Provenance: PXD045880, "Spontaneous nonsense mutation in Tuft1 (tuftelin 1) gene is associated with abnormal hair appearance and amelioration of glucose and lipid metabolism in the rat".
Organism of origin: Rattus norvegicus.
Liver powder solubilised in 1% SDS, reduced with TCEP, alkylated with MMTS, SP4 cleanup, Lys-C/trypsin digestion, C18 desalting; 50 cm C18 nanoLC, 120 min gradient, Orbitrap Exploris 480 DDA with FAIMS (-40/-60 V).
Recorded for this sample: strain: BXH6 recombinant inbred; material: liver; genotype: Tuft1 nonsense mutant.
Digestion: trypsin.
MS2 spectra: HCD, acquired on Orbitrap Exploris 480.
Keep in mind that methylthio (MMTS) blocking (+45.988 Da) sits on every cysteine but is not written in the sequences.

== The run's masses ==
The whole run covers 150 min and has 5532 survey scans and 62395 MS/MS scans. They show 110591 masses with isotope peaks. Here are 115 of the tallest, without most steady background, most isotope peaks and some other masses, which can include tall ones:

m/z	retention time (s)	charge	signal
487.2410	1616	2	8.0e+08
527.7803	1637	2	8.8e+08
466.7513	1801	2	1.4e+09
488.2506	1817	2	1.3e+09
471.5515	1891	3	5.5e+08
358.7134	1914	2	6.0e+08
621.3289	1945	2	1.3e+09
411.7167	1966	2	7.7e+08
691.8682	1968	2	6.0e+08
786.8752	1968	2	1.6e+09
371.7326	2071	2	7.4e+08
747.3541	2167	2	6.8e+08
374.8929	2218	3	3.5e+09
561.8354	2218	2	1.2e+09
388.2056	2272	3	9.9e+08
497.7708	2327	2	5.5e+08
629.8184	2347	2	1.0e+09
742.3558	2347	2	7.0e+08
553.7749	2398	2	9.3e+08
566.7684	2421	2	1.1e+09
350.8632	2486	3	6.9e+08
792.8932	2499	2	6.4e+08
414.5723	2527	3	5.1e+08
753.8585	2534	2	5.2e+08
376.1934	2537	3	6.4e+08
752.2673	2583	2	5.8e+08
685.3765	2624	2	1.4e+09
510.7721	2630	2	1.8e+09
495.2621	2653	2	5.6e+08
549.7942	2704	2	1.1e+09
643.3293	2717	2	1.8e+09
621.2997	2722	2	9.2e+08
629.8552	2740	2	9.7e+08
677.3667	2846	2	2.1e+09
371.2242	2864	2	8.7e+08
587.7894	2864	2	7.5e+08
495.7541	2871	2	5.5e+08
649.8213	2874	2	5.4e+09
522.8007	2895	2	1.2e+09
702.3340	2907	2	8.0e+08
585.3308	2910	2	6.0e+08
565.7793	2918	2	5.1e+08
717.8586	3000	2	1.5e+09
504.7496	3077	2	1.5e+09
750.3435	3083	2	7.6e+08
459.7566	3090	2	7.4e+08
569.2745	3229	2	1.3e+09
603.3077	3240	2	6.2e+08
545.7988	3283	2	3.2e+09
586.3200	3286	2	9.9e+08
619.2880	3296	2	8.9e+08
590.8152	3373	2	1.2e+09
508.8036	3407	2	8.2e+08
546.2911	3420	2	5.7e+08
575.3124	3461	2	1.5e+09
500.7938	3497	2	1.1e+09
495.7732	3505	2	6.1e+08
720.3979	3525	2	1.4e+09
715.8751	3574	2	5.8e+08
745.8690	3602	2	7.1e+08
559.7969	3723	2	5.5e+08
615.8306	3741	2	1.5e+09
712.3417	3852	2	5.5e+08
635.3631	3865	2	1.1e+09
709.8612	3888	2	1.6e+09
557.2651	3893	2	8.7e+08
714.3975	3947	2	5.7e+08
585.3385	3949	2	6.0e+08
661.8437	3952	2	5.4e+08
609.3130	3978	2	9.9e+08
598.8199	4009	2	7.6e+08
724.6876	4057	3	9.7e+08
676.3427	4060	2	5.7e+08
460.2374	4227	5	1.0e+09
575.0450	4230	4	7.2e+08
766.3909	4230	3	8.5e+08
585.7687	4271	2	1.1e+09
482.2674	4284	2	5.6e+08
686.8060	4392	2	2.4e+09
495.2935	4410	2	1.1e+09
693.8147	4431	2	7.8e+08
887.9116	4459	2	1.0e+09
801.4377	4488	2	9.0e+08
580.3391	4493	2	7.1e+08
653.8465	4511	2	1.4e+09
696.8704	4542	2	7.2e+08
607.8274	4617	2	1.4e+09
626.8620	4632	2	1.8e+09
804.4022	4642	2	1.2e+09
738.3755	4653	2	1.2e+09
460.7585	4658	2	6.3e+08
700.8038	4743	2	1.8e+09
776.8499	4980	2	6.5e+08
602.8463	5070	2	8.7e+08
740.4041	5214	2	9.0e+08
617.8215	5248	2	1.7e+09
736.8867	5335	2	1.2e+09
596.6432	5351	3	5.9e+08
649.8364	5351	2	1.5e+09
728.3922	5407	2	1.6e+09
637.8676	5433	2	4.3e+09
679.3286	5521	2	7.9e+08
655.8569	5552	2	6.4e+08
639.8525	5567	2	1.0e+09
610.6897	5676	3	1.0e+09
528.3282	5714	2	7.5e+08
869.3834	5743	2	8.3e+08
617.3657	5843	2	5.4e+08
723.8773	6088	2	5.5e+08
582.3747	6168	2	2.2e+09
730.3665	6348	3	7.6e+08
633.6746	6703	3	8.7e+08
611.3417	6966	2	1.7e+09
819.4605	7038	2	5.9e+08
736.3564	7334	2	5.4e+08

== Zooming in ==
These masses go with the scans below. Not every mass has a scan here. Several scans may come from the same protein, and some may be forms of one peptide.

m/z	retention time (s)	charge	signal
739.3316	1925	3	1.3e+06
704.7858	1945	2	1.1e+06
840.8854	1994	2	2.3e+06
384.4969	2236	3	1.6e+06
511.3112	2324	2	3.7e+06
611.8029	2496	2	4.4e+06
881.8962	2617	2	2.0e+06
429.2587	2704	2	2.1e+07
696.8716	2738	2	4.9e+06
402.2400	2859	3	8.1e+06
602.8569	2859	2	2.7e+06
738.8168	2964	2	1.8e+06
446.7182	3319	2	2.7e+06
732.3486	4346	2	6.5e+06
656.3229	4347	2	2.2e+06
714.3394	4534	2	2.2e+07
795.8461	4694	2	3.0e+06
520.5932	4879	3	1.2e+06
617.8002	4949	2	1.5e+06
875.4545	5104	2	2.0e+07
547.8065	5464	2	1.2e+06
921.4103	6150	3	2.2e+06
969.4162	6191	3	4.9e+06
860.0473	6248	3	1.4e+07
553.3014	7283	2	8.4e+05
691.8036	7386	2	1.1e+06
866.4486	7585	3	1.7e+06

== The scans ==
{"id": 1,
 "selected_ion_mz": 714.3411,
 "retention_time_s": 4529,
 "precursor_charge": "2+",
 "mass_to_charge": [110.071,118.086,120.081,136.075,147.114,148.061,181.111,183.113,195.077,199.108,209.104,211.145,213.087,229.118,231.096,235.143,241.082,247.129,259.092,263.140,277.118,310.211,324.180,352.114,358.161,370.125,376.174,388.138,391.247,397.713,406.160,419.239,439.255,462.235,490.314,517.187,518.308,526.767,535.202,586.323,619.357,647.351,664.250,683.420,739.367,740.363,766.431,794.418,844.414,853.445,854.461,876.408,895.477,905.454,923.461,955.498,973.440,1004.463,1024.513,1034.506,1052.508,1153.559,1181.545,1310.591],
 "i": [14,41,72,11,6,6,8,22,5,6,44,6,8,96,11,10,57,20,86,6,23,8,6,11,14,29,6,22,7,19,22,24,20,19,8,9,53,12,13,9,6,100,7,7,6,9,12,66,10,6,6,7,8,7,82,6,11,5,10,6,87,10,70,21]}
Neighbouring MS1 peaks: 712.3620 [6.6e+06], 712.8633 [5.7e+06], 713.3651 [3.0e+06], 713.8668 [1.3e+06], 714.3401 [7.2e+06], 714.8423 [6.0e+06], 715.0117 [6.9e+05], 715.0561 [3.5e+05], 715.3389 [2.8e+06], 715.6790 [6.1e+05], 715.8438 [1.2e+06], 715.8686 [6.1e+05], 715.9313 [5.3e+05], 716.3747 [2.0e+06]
Top candidate: HAPLVEFEEEEV
Confidence: 99%
Source protein: Methylcrotonoyl-CoA carboxylase subunit alpha, mitochondrial (Mccc1, Q5I0C3)
Fragment ions: 118.086: y1; 247.129: y2; 376.174: y3; 209.104: b2; 419.239: b4; 518.308: b5; 647.351: b6; 324.180: b6++; 794.418: b7; 397.713: b7++; 923.461: b8; 462.235: b8++; 1052.508: b9; 1181.545: b10; 1310.591: b11; 229.118: y2-H2O; 358.161: y3-H2O; 905.454: b8-H2O; 181.111: a2; 391.247: a4; 490.314: a5; 619.357: a6; 1024.513: a9; 1153.559: a10; 211.145: internal PL; 231.096: internal EE-CO; 241.082: internal EE-H2O; 259.092: internal EE; 277.118: internal EF; 310.211: internal PLV; 370.125: internal EEE-H2O; 388.138: internal EEE; 406.160: internal EFE; 439.255: internal PLVE; 535.202: internal EFEE; 586.323: internal PLVEF; 110.071: H immonium; 120.081: F immonium

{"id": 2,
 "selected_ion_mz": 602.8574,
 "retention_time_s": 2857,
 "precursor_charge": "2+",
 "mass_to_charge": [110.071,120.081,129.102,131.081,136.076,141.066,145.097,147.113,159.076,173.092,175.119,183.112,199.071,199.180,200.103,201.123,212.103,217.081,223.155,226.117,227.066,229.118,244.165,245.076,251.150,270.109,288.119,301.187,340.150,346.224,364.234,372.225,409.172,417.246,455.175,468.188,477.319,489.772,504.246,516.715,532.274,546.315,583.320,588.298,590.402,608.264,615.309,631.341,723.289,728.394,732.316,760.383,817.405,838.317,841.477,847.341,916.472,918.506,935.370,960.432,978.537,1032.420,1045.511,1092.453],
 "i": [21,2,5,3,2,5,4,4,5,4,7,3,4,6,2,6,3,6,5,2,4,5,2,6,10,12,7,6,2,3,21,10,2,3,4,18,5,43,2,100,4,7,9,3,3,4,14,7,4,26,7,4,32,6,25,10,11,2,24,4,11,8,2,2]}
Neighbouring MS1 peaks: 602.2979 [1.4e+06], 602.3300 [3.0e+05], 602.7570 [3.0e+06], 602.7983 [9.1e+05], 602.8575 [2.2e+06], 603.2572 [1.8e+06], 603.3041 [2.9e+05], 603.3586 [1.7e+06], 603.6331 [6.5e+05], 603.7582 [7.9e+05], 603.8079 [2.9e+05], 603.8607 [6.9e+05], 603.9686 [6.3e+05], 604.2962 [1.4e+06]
Top candidate: ILHLLGQEGPK
Confidence: 99%
Source protein: Coatomer subunit gamma-1 (Copg1, Q4AEF8)
Fragment ions: 147.113: y1; 244.165: y2; 301.187: y3; 615.309: y6; 728.394: y7; 841.477: y8; 978.537: y9; 489.772: y9++; 546.315: y10++; 364.234: b3; 477.319: b4; 590.402: b5; 129.102: y1-H2O; 346.224: b3-H2O; 199.180: a2; 110.071: H immonium
Probable second peptide in the scan: EDLDCPNPQK (2+), giving 245.076: b2; 372.225: y3; 583.320: y5; 732.316: y6; 847.341: y7; 960.432: y8

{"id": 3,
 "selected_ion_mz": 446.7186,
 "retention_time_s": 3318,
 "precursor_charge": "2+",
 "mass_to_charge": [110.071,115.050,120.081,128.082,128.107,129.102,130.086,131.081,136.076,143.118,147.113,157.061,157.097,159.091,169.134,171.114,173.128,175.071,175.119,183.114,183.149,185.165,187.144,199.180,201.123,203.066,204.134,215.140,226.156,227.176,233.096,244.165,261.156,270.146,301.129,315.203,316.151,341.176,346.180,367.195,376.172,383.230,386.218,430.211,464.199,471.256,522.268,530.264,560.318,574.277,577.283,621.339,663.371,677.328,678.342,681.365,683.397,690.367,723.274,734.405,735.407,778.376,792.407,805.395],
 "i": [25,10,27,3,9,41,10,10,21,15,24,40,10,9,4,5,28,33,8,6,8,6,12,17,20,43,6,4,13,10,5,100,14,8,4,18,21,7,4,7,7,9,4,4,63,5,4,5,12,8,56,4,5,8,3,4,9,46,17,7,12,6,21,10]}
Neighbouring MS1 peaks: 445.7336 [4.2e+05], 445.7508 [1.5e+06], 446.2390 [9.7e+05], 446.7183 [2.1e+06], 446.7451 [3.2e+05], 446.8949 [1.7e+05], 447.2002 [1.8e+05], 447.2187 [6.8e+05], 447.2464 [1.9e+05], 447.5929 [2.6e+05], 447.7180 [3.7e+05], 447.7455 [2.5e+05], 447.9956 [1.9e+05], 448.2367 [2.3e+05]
Top candidate: SDLICAPK
Confidence: 99%
Source protein: Coronin (Coro1c, A6J220)
Fragment ions: 147.113: y1; 244.165: y2; 315.203: y3; 464.199: y4; 577.283: y5; 690.367: y6; 805.395: y7; 203.066: b2; 316.151: b3; 129.102: y1-H2O; 130.086: y1-NH3; 226.156: y2-H2O; 175.071: a2; 199.180: internal LI-CO; 227.176: internal LI; 376.172: internal LIC

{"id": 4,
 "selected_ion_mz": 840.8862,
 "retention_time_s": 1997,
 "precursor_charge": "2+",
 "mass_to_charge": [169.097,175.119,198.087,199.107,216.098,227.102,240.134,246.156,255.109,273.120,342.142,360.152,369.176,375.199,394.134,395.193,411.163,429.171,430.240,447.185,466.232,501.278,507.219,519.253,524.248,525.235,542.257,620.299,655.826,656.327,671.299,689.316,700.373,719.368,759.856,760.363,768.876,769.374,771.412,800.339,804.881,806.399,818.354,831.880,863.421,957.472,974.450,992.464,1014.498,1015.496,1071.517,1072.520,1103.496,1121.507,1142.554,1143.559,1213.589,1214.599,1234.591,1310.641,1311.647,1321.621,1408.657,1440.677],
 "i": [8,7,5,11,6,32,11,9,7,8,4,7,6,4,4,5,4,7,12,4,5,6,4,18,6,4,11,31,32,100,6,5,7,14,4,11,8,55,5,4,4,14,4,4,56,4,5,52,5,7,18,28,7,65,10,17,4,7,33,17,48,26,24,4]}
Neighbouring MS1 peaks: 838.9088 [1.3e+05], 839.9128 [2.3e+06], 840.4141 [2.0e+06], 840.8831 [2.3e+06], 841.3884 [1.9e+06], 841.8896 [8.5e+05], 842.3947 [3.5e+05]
Top candidate: GSQSSLEEGSVTGSEAR
Confidence: 99%
Source protein: ATP-binding cassette sub-family G member 5 (Abcg5, Q99PE7)
Fragment ions: 175.119: y1; 246.156: y2; 375.199: y3; 519.253: y5; 620.299: y6; 719.368: y7; 806.399: y8; 863.421: y9; 992.464: y10; 1121.507: y11; 1234.591: y12; 1321.621: y13; 1408.657: y14; 273.120: b3; 360.152: b4; 447.185: b5; 689.316: b7; 818.354: b8; 395.193: y8-NH3++; 974.450: y10-H2O; 1103.496: y11-H2O; 759.856: y15-H2O++; 255.109: b3-H2O; 342.142: b4-H2O; 429.171: b5-H2O; 542.257: b6-H2O; 671.299: b7-H2O; 800.339: b8-H2O; 831.880: precursor-H2O++; 198.087: internal SQ-H2O; 216.098: internal SQ

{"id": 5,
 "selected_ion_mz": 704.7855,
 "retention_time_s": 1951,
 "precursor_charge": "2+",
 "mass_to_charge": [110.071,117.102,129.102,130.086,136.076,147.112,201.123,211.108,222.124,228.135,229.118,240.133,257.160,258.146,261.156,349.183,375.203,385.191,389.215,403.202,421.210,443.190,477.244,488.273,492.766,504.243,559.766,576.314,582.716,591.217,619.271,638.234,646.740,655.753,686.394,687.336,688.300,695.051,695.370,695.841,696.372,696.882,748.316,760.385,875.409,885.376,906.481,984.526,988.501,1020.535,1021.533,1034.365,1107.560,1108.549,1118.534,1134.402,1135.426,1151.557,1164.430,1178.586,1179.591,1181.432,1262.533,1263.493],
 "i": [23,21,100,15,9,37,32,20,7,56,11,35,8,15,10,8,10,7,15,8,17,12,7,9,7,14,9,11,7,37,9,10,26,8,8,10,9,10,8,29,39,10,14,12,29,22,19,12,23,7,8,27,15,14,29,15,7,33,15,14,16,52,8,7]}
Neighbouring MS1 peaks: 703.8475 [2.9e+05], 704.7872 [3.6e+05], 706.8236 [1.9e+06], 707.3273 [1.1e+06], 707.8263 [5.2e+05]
Top candidate: VQFCHEDDNQK
Confidence: 99%
Source protein: Desmocollin 2 (Dsc2, D3ZJR7)
Fragment ions: 147.112: y1; 389.215: y3; 504.243: y4; 619.271: y5; 748.316: y6; 885.376: y7; 443.190: y7++; 1034.365: y8; 1181.432: y9; 591.217: y9++; 228.135: b2; 375.203: b3; 1134.402: b9; 129.102: y1-H2O; 130.086: y1-NH3; 257.160: y2-H2O; 258.146: y2-NH3; 1164.430: y9-NH3; 582.716: y9-NH3++; 646.740: y10-NH3++; 211.108: b2-NH3; 110.071: H immonium

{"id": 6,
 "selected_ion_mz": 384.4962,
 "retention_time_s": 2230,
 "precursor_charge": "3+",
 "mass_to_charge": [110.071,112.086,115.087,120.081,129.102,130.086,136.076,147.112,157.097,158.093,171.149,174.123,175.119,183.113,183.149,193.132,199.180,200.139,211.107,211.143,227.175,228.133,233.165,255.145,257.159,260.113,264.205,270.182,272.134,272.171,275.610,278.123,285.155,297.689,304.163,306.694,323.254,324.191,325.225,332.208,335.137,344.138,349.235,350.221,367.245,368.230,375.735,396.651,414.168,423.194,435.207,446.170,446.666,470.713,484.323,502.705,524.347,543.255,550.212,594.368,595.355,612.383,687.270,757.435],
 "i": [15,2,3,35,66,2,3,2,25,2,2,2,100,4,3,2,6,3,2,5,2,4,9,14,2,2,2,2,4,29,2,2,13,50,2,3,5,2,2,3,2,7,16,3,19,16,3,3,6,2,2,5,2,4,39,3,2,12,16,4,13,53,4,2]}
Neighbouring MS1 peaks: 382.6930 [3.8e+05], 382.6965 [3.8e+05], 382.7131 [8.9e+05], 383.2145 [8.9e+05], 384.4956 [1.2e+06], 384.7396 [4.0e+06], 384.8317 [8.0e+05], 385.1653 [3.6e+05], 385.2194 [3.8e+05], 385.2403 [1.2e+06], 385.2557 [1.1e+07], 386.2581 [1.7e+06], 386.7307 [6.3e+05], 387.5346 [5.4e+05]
Top candidate: FLGM[Oxidation]HPCER
Confidence: 90%
Source protein: Coatomer subunit gamma-1 (Copg1, Q4AEF8)
Fragment ions: 175.119: y1; 304.163: y2; 550.212: y4; 275.610: y4++; 687.270: y5; 344.138: y5++; 446.170: y7++; 502.705: y8++; 158.093: y1-NH3; 335.137: y5-H2O++; 414.168: y7-CH4SO++; 470.713: y8-CH4SO++; 233.165: a2; 110.071: H immonium; 112.086: R-NH3 immonium; 120.081: F immonium

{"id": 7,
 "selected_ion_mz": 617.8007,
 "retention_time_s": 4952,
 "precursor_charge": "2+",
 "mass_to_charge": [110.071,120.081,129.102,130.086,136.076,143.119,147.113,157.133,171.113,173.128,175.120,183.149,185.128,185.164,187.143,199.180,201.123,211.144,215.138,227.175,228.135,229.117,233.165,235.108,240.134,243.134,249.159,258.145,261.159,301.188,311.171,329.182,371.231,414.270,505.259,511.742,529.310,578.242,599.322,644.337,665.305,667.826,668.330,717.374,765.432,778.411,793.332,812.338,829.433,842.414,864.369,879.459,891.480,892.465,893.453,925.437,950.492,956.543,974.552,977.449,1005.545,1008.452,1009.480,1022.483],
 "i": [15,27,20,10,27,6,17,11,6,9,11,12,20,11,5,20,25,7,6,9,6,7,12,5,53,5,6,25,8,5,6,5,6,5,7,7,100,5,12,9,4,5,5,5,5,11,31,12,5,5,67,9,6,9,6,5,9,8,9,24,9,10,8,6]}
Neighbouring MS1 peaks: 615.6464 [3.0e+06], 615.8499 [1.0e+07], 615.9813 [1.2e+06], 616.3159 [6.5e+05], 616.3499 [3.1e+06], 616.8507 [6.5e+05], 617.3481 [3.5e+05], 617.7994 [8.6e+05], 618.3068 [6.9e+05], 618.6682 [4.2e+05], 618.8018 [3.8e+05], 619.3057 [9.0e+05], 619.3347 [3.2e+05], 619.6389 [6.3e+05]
Top candidate: GSLLACDPGLSR
Confidence: 99%
Source protein: Integrin subunit alpha L (Itgal, F1LP44)
Fragment ions: 175.120: y1; 529.310: y5; 644.337: y6; 793.332: y7; 864.369: y8; 977.449: y9; 258.145: b3; 371.231: b4; 240.134: b3-H2O

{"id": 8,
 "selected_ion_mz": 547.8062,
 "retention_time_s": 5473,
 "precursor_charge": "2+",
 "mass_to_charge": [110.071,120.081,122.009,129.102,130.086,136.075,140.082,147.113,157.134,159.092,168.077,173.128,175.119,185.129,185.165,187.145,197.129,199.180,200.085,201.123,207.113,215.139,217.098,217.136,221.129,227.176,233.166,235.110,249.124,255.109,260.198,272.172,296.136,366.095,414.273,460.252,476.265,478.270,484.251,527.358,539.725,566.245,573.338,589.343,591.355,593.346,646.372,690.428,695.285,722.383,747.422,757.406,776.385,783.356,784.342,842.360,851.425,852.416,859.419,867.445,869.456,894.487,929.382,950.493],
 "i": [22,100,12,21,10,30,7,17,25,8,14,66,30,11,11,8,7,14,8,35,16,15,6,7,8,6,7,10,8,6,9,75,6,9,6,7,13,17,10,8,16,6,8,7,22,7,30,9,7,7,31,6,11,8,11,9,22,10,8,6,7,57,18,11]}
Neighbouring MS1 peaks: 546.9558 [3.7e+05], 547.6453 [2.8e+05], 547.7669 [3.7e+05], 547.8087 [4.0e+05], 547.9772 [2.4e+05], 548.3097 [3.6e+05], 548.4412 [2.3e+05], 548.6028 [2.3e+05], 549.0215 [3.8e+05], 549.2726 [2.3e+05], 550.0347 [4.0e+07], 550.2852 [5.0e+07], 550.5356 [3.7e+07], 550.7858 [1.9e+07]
Top candidate: SIFTGIGLMR
Confidence: 99%
Source protein: Sulfotransferase 2A1 (Sult2a1, P15709)
Fragment ions: 175.119: y1; 476.265: y4; 589.343: y5; 646.372: y6; 747.422: y7; 894.487: y8; 201.123: b2; 173.128: a2; 120.081: F immonium

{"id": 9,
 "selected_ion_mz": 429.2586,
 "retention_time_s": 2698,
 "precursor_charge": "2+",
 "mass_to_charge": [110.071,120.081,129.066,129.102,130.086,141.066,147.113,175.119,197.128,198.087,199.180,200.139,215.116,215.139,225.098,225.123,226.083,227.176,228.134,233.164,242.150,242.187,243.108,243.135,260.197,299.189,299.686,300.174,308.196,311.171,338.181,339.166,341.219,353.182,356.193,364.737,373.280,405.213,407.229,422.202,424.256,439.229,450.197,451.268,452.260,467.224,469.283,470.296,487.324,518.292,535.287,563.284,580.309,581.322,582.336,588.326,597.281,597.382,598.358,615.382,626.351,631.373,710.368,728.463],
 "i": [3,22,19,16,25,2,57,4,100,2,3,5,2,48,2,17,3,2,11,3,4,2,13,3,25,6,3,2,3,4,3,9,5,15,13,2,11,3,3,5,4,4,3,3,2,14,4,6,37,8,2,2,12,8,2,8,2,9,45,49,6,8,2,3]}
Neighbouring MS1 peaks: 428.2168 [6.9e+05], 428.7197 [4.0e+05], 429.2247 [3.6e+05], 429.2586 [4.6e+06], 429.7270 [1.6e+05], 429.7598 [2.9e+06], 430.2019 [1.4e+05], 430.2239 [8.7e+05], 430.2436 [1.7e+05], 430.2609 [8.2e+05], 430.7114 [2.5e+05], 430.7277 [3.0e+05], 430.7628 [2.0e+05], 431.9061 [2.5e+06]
Top candidate: EIQNLIK
Confidence: 99%
Source protein: Isochorismatase domain-containing protein 1 (Isoc1, Q6I7R3)
Fragment ions: 147.113: y1; 260.197: y2; 373.280: y3; 487.324: y4; 615.382: y5; 308.196: y5++; 728.463: y6; 364.737: y6++; 243.135: b2; 129.102: y1-H2O; 130.086: y1-NH3; 242.187: y2-H2O; 470.296: y4-NH3; 598.358: y5-NH3; 225.123: b2-H2O; 353.182: b3-H2O; 467.224: b4-H2O; 580.309: b5-H2O; 215.139: a2; 199.180: internal LI-CO; 200.139: internal NL-CO; 215.116: internal QN-CO; 227.176: internal LI; 228.134: internal NL; 242.150: internal IQ; 243.108: internal QN; 341.219: internal NLI; 356.193: internal IQN

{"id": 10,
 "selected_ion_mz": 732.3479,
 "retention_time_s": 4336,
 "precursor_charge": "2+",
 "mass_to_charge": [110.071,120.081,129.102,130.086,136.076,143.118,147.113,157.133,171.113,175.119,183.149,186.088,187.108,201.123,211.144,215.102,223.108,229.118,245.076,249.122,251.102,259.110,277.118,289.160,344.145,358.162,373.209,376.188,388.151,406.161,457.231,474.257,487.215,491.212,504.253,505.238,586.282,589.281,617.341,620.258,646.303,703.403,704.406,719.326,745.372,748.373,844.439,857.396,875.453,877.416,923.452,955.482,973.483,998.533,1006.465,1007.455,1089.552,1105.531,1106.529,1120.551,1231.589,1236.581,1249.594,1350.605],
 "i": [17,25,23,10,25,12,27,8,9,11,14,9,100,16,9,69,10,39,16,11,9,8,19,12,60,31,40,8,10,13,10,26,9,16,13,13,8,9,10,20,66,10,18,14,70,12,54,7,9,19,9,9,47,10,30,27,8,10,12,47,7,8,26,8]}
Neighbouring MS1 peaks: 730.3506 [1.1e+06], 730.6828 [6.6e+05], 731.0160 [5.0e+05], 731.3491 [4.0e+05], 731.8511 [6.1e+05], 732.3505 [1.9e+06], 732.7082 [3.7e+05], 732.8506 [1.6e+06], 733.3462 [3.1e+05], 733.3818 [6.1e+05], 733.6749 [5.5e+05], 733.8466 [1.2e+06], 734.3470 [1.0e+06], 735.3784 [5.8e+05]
Top candidate: DVEFEVVGDTPEK
Confidence: 99%
Source protein: SUMO-activating enzyme subunit 2 (Uba2, B1WC32)
Fragment ions: 147.113: y1; 373.209: y3; 474.257: y4; 589.281: y5; 646.303: y6; 745.372: y7; 844.439: y8; 973.483: y9; 1120.551: y10; 1249.594: y11; 215.102: b2; 344.145: b3; 491.212: b4; 620.258: b5; 719.326: b6; 129.102: y1-H2O; 130.086: y1-NH3; 457.231: y4-NH3; 1231.589: y11-H2O; 857.396: b8-H2O; 187.108: a2; 201.123: internal VE-CO; 229.118: internal VE; 249.122: internal EF-CO; 259.110: internal EF-H2O; 277.118: internal EF; 376.188: internal VEF; 388.151: internal EFE-H2O; 406.161: internal EFE; 120.081: F immonium

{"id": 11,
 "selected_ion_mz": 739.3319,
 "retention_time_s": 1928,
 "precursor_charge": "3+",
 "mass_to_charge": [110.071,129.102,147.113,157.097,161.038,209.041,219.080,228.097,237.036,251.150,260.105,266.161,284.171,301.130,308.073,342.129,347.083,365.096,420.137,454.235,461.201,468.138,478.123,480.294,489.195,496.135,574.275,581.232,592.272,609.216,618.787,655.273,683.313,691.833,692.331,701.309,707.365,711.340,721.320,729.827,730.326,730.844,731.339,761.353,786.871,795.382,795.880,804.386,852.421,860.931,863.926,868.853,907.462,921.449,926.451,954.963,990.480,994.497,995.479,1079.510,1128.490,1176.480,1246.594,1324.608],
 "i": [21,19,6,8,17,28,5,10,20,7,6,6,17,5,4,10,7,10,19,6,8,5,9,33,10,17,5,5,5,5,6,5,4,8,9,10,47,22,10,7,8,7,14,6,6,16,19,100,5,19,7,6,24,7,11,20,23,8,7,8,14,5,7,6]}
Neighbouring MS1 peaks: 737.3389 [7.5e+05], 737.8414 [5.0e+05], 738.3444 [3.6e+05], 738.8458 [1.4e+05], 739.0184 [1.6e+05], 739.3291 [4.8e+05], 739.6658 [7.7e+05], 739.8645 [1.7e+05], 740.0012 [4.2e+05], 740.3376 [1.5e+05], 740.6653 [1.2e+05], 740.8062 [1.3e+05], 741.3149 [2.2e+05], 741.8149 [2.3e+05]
Top candidate: SCAGMIPQHNHSPQSDPVHK
Confidence: 99%
Source protein: Ferric-chelate reductase 1 (Frrs1, A0A8I6A9S0)
Fragment ions: 147.113: y1; 284.171: y2; 480.294: y4; 907.462: y8; 454.235: y8++; 994.497: y9; 691.833: y12++; 804.386: y14++; 860.931: y15++; 926.451: y16++; 954.963: y17++; 990.480: y18++; 237.036: b2; 308.073: b3; 365.096: b4; 496.135: b5; 609.216: b6; 655.273: b12++; 868.853: b16++; 129.102: y1-H2O; 266.161: y2-H2O; 683.313: y12-NH3++; 795.382: y14-H2O++; 795.880: y14-NH3++; 852.421: y15-NH3++; 347.083: b4-H2O; 478.123: b5-H2O; 209.041: a2; 468.138: a5; 260.105: internal AGM; 701.309: internal PQHNHS; 110.071: H immonium; 692.331: y12++ isotope

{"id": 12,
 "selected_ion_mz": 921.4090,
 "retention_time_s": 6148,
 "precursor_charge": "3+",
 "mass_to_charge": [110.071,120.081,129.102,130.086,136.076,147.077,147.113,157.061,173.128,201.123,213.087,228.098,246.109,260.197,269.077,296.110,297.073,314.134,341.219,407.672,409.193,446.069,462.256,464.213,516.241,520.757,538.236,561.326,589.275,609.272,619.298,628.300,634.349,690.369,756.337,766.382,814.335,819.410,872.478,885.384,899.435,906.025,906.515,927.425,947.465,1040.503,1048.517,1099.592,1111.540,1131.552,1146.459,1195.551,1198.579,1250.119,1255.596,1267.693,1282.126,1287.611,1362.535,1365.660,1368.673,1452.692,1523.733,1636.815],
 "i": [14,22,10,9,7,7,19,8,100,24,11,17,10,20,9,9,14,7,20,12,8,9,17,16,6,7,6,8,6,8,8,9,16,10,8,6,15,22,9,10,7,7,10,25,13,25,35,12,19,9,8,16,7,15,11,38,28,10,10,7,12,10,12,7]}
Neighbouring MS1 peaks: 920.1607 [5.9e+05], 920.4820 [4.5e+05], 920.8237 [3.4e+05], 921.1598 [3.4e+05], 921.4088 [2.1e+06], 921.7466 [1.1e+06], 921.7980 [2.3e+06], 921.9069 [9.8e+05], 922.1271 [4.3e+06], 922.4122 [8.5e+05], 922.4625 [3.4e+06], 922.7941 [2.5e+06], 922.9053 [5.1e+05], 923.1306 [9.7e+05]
Top candidate: SSAAQAIHPGYGFLSENM[Oxidation]EFAELCK
Confidence: 90%
Source protein: a variant or close relative of Methylcrotonoyl-CoA carboxylase subunit alpha, mitochondrial (Mccc1, Q5I0C3)
Fragment ions: 147.113: y1; 296.110: y2; 409.193: y3; 538.236: y4; 609.272: y5; 756.337: y6; 885.384: y7; 1146.459: y9; 1362.535: y11; 246.109: b3; 516.241: b6; 766.382: b8; 1287.611: b13; 129.102: y1-H2O; 130.086: y1-NH3; 157.061: b2-H2O; 228.098: b3-H2O; 147.077: a2; 110.071: H immonium; 120.081: F immonium; 136.076: Y immonium

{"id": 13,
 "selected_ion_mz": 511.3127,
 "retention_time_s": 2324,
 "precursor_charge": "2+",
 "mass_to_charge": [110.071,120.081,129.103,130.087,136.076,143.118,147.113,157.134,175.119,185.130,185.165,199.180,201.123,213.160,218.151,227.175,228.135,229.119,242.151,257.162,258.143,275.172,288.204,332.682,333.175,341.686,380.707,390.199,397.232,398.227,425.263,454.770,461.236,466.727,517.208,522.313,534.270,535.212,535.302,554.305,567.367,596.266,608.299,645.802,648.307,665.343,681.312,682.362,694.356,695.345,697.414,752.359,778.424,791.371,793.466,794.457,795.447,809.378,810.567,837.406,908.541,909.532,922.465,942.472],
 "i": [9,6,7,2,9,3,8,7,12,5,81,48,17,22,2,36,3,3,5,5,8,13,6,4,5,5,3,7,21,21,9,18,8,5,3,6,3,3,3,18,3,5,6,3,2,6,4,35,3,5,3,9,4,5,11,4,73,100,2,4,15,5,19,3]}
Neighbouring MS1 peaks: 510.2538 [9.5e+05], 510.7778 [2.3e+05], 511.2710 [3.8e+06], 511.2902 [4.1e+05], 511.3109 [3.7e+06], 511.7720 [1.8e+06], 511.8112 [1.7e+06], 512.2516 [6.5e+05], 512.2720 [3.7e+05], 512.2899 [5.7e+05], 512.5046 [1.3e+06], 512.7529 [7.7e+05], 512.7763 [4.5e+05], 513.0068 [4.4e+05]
Top candidate: ILLQEHIR
Confidence: 99%
Source protein: Atlastin GTPase 2 (Atl2, A0ABK0L7Q4)
Fragment ions: 175.119: y1; 288.204: y2; 425.263: y3; 554.305: y4; 682.362: y5; 341.686: y5++; 795.447: y6; 398.227: y6++; 908.541: y7; 454.770: y7++; 227.175: b2; 665.343: y5-NH3; 332.682: y5-H2O++; 333.175: y5-NH3++; 778.424: y6-NH3; 199.180: a2; 242.151: internal LQ; 110.071: H immonium
Probable second peptide in the scan: VLGGSFADQK (2+), giving 147.113: y1; 213.160: b2; 275.172: y2; 390.199: y3; 461.236: y4; 752.359: y7; 809.378: y8; 922.465: y9

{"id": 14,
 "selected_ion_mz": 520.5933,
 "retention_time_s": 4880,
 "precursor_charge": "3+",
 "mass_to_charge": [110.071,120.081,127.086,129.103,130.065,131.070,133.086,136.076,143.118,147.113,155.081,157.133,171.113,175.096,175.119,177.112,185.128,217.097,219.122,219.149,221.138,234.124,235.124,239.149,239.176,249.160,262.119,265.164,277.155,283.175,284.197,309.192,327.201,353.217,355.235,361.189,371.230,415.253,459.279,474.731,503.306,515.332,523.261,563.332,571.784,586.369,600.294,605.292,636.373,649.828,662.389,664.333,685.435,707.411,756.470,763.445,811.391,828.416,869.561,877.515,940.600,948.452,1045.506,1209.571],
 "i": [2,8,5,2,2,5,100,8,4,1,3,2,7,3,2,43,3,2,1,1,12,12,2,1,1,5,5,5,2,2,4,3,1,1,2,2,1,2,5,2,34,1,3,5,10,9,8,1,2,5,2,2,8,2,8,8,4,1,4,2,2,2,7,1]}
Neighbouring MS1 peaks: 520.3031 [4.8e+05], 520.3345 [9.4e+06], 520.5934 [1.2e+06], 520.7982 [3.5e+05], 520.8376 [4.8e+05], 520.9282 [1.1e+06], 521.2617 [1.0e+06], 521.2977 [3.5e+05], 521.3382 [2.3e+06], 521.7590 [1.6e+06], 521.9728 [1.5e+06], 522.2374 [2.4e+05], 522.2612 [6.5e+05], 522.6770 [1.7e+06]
Top candidate: NFVGPPHFQVICR
Confidence: 99%
Source protein: Cytoplasmic FMR1-interacting protein (Cyfip1, A0ABK0LKV3)
Fragment ions: 175.119: y1; 664.333: y5; 811.391: y6; 948.452: y7; 474.731: y7++; 1045.506: y8; 523.261: y8++; 571.784: y9++; 600.294: y10++; 649.828: y11++; 262.119: b2; 361.189: b3; 234.124: a2; 110.071: H immonium; 120.081: F immonium
Probable second peptide in the scan: VALAVALNLR (2+), giving 171.113: b2; 284.197: b3; 355.235: b4; 515.332: y4; 586.369: y5; 685.435: y6; 756.470: y7; 869.561: y8; 940.600: y9

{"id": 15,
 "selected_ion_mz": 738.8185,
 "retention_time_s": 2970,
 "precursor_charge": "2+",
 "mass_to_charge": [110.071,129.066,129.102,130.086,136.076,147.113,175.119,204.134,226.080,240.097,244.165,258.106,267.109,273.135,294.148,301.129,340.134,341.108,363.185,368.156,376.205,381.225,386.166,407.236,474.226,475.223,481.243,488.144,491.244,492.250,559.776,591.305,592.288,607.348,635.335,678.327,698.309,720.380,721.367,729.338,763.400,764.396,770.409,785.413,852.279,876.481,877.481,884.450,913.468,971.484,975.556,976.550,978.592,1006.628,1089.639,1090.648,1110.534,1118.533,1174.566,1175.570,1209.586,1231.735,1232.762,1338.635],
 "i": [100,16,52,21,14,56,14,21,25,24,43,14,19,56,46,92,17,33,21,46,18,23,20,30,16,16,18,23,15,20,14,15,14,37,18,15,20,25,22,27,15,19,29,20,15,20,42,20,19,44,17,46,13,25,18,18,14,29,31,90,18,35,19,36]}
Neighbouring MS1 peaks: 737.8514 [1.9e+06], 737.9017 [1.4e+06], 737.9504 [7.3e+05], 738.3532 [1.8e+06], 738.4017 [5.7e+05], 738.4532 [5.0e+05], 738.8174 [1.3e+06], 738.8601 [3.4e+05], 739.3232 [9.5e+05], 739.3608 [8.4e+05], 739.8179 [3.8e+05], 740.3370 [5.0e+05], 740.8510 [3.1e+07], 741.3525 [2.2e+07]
Top candidate: ENDM[Oxidation]SNYSLLM[Oxidation]K
Confidence: 99%
Source protein: Sulfotransferase 2A1 (Sult2a1, P15709)
Fragment ions: 147.113: y1; 294.148: y2; 407.236: y3; 607.348: y5; 770.409: y6; 884.450: y7; 971.484: y8; 1118.533: y9; 559.776: y9++; 129.102: y1-H2O; 130.086: y1-NH3; 226.080: b2-H2O; 341.108: b3-H2O; 488.144: b4-H2O; 852.279: b7-H2O; 136.076: Y immonium

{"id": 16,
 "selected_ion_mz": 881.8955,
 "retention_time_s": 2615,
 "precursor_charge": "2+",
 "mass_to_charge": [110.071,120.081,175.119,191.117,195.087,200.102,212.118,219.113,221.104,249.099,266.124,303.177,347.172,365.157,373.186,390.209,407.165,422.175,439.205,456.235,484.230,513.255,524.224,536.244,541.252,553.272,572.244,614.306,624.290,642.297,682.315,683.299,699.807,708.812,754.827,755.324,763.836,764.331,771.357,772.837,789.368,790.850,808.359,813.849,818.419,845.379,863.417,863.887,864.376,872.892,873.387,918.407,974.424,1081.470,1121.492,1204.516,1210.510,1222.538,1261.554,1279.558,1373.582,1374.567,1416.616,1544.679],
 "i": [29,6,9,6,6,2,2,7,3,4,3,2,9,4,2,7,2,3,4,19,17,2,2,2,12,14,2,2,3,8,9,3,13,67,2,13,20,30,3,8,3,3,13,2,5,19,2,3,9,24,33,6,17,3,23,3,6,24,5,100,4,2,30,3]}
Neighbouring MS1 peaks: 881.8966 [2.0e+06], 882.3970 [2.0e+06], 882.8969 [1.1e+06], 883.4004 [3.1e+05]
Top candidate: FAQHGTFEYEYSQR
Confidence: 99%
Source protein: Splicing factor proline and glutamine rich (Sfpq, A0ABZ3NND6)
Fragment ions: 175.119: y1; 303.177: y2; 390.209: y3; 553.272: y4; 682.315: y5; 845.379: y6; 974.424: y7; 1121.492: y8; 1222.538: y9; 1279.558: y10; 1416.616: y11; 708.812: y11++; 1544.679: y12; 772.837: y12++; 808.359: y13++; 219.113: b2; 347.172: b3; 484.230: b4; 541.252: b5; 642.297: b6; 789.368: b7; 918.407: b8; 1081.470: b9; 1210.510: b10; 1373.582: b11; 373.186: y3-NH3; 536.244: y4-NH3; 1204.516: y9-H2O; 1261.554: y10-H2O; 699.807: y11-H2O++; 763.836: y12-H2O++; 764.331: y12-NH3++; 524.224: b5-NH3; 624.290: b6-H2O; 771.357: b7-H2O; 191.117: a2; 456.235: a4; 513.255: a5; 614.306: a6; 872.892: precursor-H2O++; 873.387: precursor-NH3++; 195.087: internal HG; 200.102: internal AQ; 266.124: internal QH; 110.071: H immonium; 120.081: F immonium

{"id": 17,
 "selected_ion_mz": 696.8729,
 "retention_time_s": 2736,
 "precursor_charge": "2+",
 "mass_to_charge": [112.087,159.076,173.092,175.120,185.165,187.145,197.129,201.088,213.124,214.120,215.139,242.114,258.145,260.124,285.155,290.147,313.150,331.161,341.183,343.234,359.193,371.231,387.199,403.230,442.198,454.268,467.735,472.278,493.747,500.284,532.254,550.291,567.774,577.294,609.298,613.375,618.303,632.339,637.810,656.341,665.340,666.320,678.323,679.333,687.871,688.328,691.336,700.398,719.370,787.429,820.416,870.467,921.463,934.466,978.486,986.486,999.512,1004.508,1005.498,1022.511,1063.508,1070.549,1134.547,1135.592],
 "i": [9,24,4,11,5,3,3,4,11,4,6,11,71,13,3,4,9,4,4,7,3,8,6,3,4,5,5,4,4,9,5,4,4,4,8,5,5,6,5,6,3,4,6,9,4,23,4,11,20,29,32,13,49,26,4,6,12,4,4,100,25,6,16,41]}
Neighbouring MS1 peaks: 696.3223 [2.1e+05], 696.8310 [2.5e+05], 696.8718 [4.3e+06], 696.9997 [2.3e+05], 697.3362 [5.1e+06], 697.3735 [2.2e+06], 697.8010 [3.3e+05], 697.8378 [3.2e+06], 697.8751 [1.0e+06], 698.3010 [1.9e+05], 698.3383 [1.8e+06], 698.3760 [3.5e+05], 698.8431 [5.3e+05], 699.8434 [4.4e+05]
Top candidate: TGVITTTSTQLDR
Confidence: 99%
Source protein: Desmocollin 2 (Dsc2, D3ZJR7)
Fragment ions: 175.120: y1; 290.147: y2; 403.230: y3; 632.339: y5; 719.370: y6; 820.416: y7; 921.463: y8; 1022.511: y9; 1135.592: y10; 159.076: b2; 258.145: b3; 371.231: b4; 472.278: b5; 1004.508: y9-H2O; 454.268: b5-H2O; 343.234: a4; 687.871: precursor-H2O++; 187.145: internal IT-CO; 197.129: internal IT-H2O; 215.139: internal IT; 112.087: R-NH3 immonium

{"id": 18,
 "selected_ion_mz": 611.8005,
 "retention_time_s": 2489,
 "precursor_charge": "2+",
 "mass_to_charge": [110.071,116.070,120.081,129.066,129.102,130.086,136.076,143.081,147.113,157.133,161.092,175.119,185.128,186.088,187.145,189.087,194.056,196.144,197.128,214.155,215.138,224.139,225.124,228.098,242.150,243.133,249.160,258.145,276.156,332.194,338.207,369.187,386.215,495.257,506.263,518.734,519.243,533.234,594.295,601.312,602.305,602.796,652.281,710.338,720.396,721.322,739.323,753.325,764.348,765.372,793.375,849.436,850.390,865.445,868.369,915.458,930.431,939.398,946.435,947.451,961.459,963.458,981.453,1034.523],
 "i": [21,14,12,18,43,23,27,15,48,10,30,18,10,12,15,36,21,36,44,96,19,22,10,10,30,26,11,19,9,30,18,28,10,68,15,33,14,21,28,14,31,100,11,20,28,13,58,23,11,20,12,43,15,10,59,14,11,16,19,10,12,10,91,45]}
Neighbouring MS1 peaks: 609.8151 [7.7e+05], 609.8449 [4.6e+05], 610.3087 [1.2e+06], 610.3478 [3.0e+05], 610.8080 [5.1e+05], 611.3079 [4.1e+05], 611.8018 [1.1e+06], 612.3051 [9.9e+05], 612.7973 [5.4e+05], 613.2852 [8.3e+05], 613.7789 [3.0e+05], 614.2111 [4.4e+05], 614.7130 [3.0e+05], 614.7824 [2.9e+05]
Top candidate: STGQETIEMVK
Confidence: 99%
Source protein: Desmocollin 2 (Dsc2, D3ZJR7)
Fragment ions: 147.113: y1; 506.263: y4; 720.396: y6; 849.436: y7; 1034.523: y9; 189.087: b2; 129.102: y1-H2O; 130.086: y1-NH3; 228.098: b3-H2O; 161.092: a2; 602.796: precursor-H2O++

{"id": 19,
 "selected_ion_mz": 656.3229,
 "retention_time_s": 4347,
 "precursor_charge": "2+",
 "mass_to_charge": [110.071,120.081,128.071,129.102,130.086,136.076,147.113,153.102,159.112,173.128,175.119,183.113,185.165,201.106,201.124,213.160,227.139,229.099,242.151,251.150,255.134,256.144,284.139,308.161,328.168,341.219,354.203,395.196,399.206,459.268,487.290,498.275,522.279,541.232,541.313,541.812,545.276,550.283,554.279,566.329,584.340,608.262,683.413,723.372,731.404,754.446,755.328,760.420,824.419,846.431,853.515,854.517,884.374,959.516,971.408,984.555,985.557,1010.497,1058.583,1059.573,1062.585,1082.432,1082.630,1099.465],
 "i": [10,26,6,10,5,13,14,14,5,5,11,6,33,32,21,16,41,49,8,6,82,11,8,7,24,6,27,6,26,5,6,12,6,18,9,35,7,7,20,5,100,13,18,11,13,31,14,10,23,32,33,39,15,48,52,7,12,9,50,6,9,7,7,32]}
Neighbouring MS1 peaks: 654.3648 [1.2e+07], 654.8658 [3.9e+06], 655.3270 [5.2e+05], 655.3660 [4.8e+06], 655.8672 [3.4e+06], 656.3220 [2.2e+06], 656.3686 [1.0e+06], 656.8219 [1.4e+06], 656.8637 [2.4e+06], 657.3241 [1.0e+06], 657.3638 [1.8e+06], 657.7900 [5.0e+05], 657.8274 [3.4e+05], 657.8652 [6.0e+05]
Top candidate: VLQSEFCNAVR
Confidence: 90%
Source protein: Protein lin-7 homolog C (Lin7c, Q792I0)
Fragment ions: 175.119: y1; 459.268: y4; 608.262: y5; 755.328: y6; 884.374: y7; 971.408: y8; 1099.465: y9; 213.160: b2; 341.219: b3; 1082.432: y9-NH3; 541.232: y9-H2O++; 185.165: a2; 120.081: F immonium

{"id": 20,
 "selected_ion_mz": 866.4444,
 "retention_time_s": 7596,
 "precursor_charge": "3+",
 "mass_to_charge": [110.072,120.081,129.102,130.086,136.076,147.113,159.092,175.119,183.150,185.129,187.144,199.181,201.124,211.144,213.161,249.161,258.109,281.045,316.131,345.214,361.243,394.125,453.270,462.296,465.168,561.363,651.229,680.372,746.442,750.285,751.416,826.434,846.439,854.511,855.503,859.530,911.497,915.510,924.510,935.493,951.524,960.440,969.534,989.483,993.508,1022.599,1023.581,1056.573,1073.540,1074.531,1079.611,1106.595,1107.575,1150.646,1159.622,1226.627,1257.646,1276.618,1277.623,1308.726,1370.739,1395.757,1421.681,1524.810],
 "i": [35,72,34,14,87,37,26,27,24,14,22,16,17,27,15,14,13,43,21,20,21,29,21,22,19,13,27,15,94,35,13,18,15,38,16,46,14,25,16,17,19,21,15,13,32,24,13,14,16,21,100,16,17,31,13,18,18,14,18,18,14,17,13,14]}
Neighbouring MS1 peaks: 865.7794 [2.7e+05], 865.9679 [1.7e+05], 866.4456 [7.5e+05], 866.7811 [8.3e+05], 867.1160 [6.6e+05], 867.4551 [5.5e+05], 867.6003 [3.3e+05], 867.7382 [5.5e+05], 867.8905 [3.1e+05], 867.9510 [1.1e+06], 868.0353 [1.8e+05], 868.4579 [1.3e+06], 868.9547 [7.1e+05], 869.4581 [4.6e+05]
Top candidate: MCLAADVPLIESGTAGYLGQVTTIK
Confidence: 99%
Source protein: SUMO-activating enzyme subunit 2 (Uba2, B1WC32)
Fragment ions: 147.113: y1; 361.243: y3; 462.296: y4; 561.363: y5; 345.214: y6++; 746.442: y7; 859.530: y8; 1022.599: y9; 1079.611: y10; 1150.646: y11; 1308.726: y13; 1395.757: y14; 1524.810: y15; 924.510: y18++; 281.045: b2; 394.125: b3; 465.168: b4; 651.229: b6; 750.285: b7; 960.440: b9; 1073.540: b10; 129.102: y1-H2O; 130.086: y1-NH3; 915.510: y18-H2O++; 183.150: internal PL-CO; 185.129: internal LA; 201.124: internal VT; 211.144: internal PL; 258.109: internal AAD; 453.270: internal PLIE; 136.076: Y immonium

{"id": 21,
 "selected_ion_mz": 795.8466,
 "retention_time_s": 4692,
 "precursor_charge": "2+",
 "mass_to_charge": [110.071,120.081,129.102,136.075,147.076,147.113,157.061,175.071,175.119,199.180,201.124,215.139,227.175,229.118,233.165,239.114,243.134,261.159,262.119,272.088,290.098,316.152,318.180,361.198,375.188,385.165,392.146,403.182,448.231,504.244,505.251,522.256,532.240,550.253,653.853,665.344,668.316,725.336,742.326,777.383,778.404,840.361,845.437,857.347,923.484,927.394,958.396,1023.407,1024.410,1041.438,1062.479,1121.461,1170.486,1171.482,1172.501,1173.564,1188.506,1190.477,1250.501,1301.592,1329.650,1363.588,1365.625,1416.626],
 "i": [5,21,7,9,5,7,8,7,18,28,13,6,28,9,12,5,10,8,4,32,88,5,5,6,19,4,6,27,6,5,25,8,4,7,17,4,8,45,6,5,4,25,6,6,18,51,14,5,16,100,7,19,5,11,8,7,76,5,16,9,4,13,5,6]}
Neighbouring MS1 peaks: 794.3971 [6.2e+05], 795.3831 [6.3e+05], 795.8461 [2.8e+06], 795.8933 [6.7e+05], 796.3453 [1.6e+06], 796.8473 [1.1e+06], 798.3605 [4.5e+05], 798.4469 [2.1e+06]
Top candidate: SSDLFNSDGYGSWR
Confidence: 99%
Source protein: C3 and PZP-like, alpha-2-macroglobulin domain containing 8 (Mug6, A0A8I6AG69)
Fragment ions: 175.119: y1; 361.198: y2; 448.231: y3; 505.251: y4; 668.316: y5; 725.336: y6; 840.361: y7; 927.394: y8; 1041.438: y9; 1188.506: y10; 1301.592: y11; 1416.626: y12; 175.071: b2; 290.098: b3; 403.182: b4; 550.253: b5; 1024.410: y9-NH3; 1170.486: y10-H2O; 1171.482: y10-NH3; 157.061: b2-H2O; 272.088: b3-H2O; 532.240: b5-H2O; 147.076: a2; 375.188: a4; 522.256: a5; 201.124: internal DL-CO; 229.118: internal DL; 233.165: internal LF-CO; 261.159: internal LF; 262.119: internal FN; 316.152: internal SDL; 120.081: F immonium; 136.075: Y immonium

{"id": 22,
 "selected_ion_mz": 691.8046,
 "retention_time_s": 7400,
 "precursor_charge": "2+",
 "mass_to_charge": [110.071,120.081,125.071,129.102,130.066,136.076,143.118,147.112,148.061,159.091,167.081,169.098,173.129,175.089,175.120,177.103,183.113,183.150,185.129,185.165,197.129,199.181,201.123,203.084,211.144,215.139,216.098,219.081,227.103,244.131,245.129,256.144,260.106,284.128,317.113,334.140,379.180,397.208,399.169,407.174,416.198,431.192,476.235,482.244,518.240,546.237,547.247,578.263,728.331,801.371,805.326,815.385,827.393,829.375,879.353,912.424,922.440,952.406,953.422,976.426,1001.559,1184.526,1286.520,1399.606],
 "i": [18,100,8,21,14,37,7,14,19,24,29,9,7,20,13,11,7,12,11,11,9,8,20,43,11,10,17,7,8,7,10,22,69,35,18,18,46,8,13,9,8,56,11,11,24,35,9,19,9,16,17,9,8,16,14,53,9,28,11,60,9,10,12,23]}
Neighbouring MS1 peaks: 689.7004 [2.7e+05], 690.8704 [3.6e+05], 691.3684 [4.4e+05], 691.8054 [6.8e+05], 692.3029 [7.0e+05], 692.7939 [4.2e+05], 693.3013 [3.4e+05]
Top candidate: MAGFPPGM[Oxidation]FPWE
Confidence: 98%
Source protein: Sulfotransferase 2A1 (Sult2a1, P15709) (or a close relative)
Fragment ions: 148.061: y1; 334.140: y2; 431.192: y3; 578.263: y4; 976.426: y8; 203.084: b2; 260.106: b3; 407.174: b4; 952.406: b9; 912.424: y8-CH4SO; 175.089: a2; 379.180: a4; 399.169: internal PPGM[Oxidation]; 546.237: internal PPGM[Oxidation]F; 120.081: F immonium; 159.091: W immonium

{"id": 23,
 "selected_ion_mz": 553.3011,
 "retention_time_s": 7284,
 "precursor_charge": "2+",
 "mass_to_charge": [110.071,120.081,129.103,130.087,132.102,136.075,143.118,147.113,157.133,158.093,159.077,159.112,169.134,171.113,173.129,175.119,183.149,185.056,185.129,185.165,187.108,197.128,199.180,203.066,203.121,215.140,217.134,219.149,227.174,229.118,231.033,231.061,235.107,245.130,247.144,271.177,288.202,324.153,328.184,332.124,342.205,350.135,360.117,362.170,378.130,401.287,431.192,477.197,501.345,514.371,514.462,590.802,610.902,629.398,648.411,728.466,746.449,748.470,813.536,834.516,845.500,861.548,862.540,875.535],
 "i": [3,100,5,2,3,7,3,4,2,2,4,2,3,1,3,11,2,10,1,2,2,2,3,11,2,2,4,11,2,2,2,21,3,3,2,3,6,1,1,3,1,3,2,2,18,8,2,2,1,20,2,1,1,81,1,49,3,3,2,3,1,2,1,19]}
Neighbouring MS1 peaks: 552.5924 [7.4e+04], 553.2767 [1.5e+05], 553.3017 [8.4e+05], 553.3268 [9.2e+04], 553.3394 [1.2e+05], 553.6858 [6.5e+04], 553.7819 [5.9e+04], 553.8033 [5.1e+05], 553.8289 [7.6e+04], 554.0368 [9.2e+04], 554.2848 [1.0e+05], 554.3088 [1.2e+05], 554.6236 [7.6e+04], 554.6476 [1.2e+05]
Top candidate: DDFVDLLLR
Confidence: 99%
Source protein: Protein phosphatase 6, regulatory subunit 1 (Ppp6r1, A0ABK0LTU6)
Fragment ions: 175.119: y1; 288.202: y2; 401.287: y3; 514.371: y4; 629.398: y5; 728.466: y6; 875.535: y7; 231.061: b2; 378.130: b3; 477.197: b4; 158.093: y1-NH3; 271.177: y2-NH3; 360.117: b3-H2O; 203.066: a2; 350.135: a3; 199.180: internal LL-CO; 219.149: internal FV-CO; 227.174: internal LL; 229.118: internal DL; 247.144: internal FV; 328.184: internal VDL; 342.205: internal DLL; 362.170: internal DFV; 120.081: F immonium

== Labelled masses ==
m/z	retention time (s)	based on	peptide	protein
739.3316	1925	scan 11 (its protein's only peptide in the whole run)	SCAGMIPQHNHSPQSDPVHK	Frrs1 (rests on one peptide)
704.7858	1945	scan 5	VQFCHEDDNQK	Dsc2
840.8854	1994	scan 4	GSQSSLEEGSVTGSEAR	Abcg5
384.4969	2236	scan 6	FLGM[Oxidation]HPCER	Copg1
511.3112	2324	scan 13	ILLQEHIR	Atl2
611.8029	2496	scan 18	STGQETIEMVK	Dsc2
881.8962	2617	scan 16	FAQHGTFEYEYSQR	Sfpq
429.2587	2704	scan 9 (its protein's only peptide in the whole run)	EIQNLIK	Isoc1 (rests on one peptide)
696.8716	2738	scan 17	TGVITTTSTQLDR	Dsc2
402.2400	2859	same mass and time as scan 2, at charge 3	ILHLLGQEGPK	Copg1
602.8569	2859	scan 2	ILHLLGQEGPK	Copg1
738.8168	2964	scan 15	ENDM[Oxidation]SNYSLLM[Oxidation]K	Sult2a1
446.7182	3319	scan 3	SDLICAPK	Coro1c
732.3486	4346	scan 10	DVEFEVVGDTPEK	Uba2
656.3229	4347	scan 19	VLQSEFCNAVR	Lin7c
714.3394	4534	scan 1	HAPLVEFEEEEV	Mccc1
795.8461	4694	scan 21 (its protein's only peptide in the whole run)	SSDLFNSDGYGSWR	Mug6 (rests on one peptide)
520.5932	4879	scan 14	NFVGPPHFQVICR	Cyfip1
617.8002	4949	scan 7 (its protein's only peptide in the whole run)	GSLLACDPGLSR	Itgal (rests on one peptide)
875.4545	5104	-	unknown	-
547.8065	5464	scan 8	SIFTGIGLMR	Sult2a1
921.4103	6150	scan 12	SSAAQAIHPGYGFLSENM[Oxidation]EFAELCK	a variant or close relative of Mccc1
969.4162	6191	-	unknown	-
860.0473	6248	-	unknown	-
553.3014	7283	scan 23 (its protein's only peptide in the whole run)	DDFVDLLLR	Ppp6r1 (rests on one peptide)
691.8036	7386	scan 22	MAGFPPGM[Oxidation]FPWE	Sult2a1 (or a close relative)
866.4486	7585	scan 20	MCLAADVPLIESGTAGYLGQVTTIK	Uba2

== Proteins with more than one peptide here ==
- Scans 1 and 12: 2 peptides of Methylcrotonoyl-CoA carboxylase subunit alpha, mitochondrial (Mccc1, Q5I0C3) or of its close relatives.
- Scans 2 and 6: 2 peptides of Coatomer subunit gamma-1 (Copg1, Q4AEF8). These scans cover residues 455-465 and 807-815 of its 874 residues.
- Scans 5, 17 and 18: 3 peptides of Desmocollin 2 (Dsc2, D3ZJR7). These scans cover residues 301-313, 778-788 and 839-849 of its 902 residues.
- Scans 8, 15 and 22: 3 peptides of Sulfotransferase 2A1 (Sult2a1, P15709). These scans cover residues 224-235, 237-246 and 273-284 of its 284 residues. 1 of the peptides could also come from a close relative.
- Scans 10 and 20: 2 peptides of SUMO-activating enzyme subunit 2 (Uba2, B1WC32). These scans cover residues 128-152 and 540-552 of its 639 residues.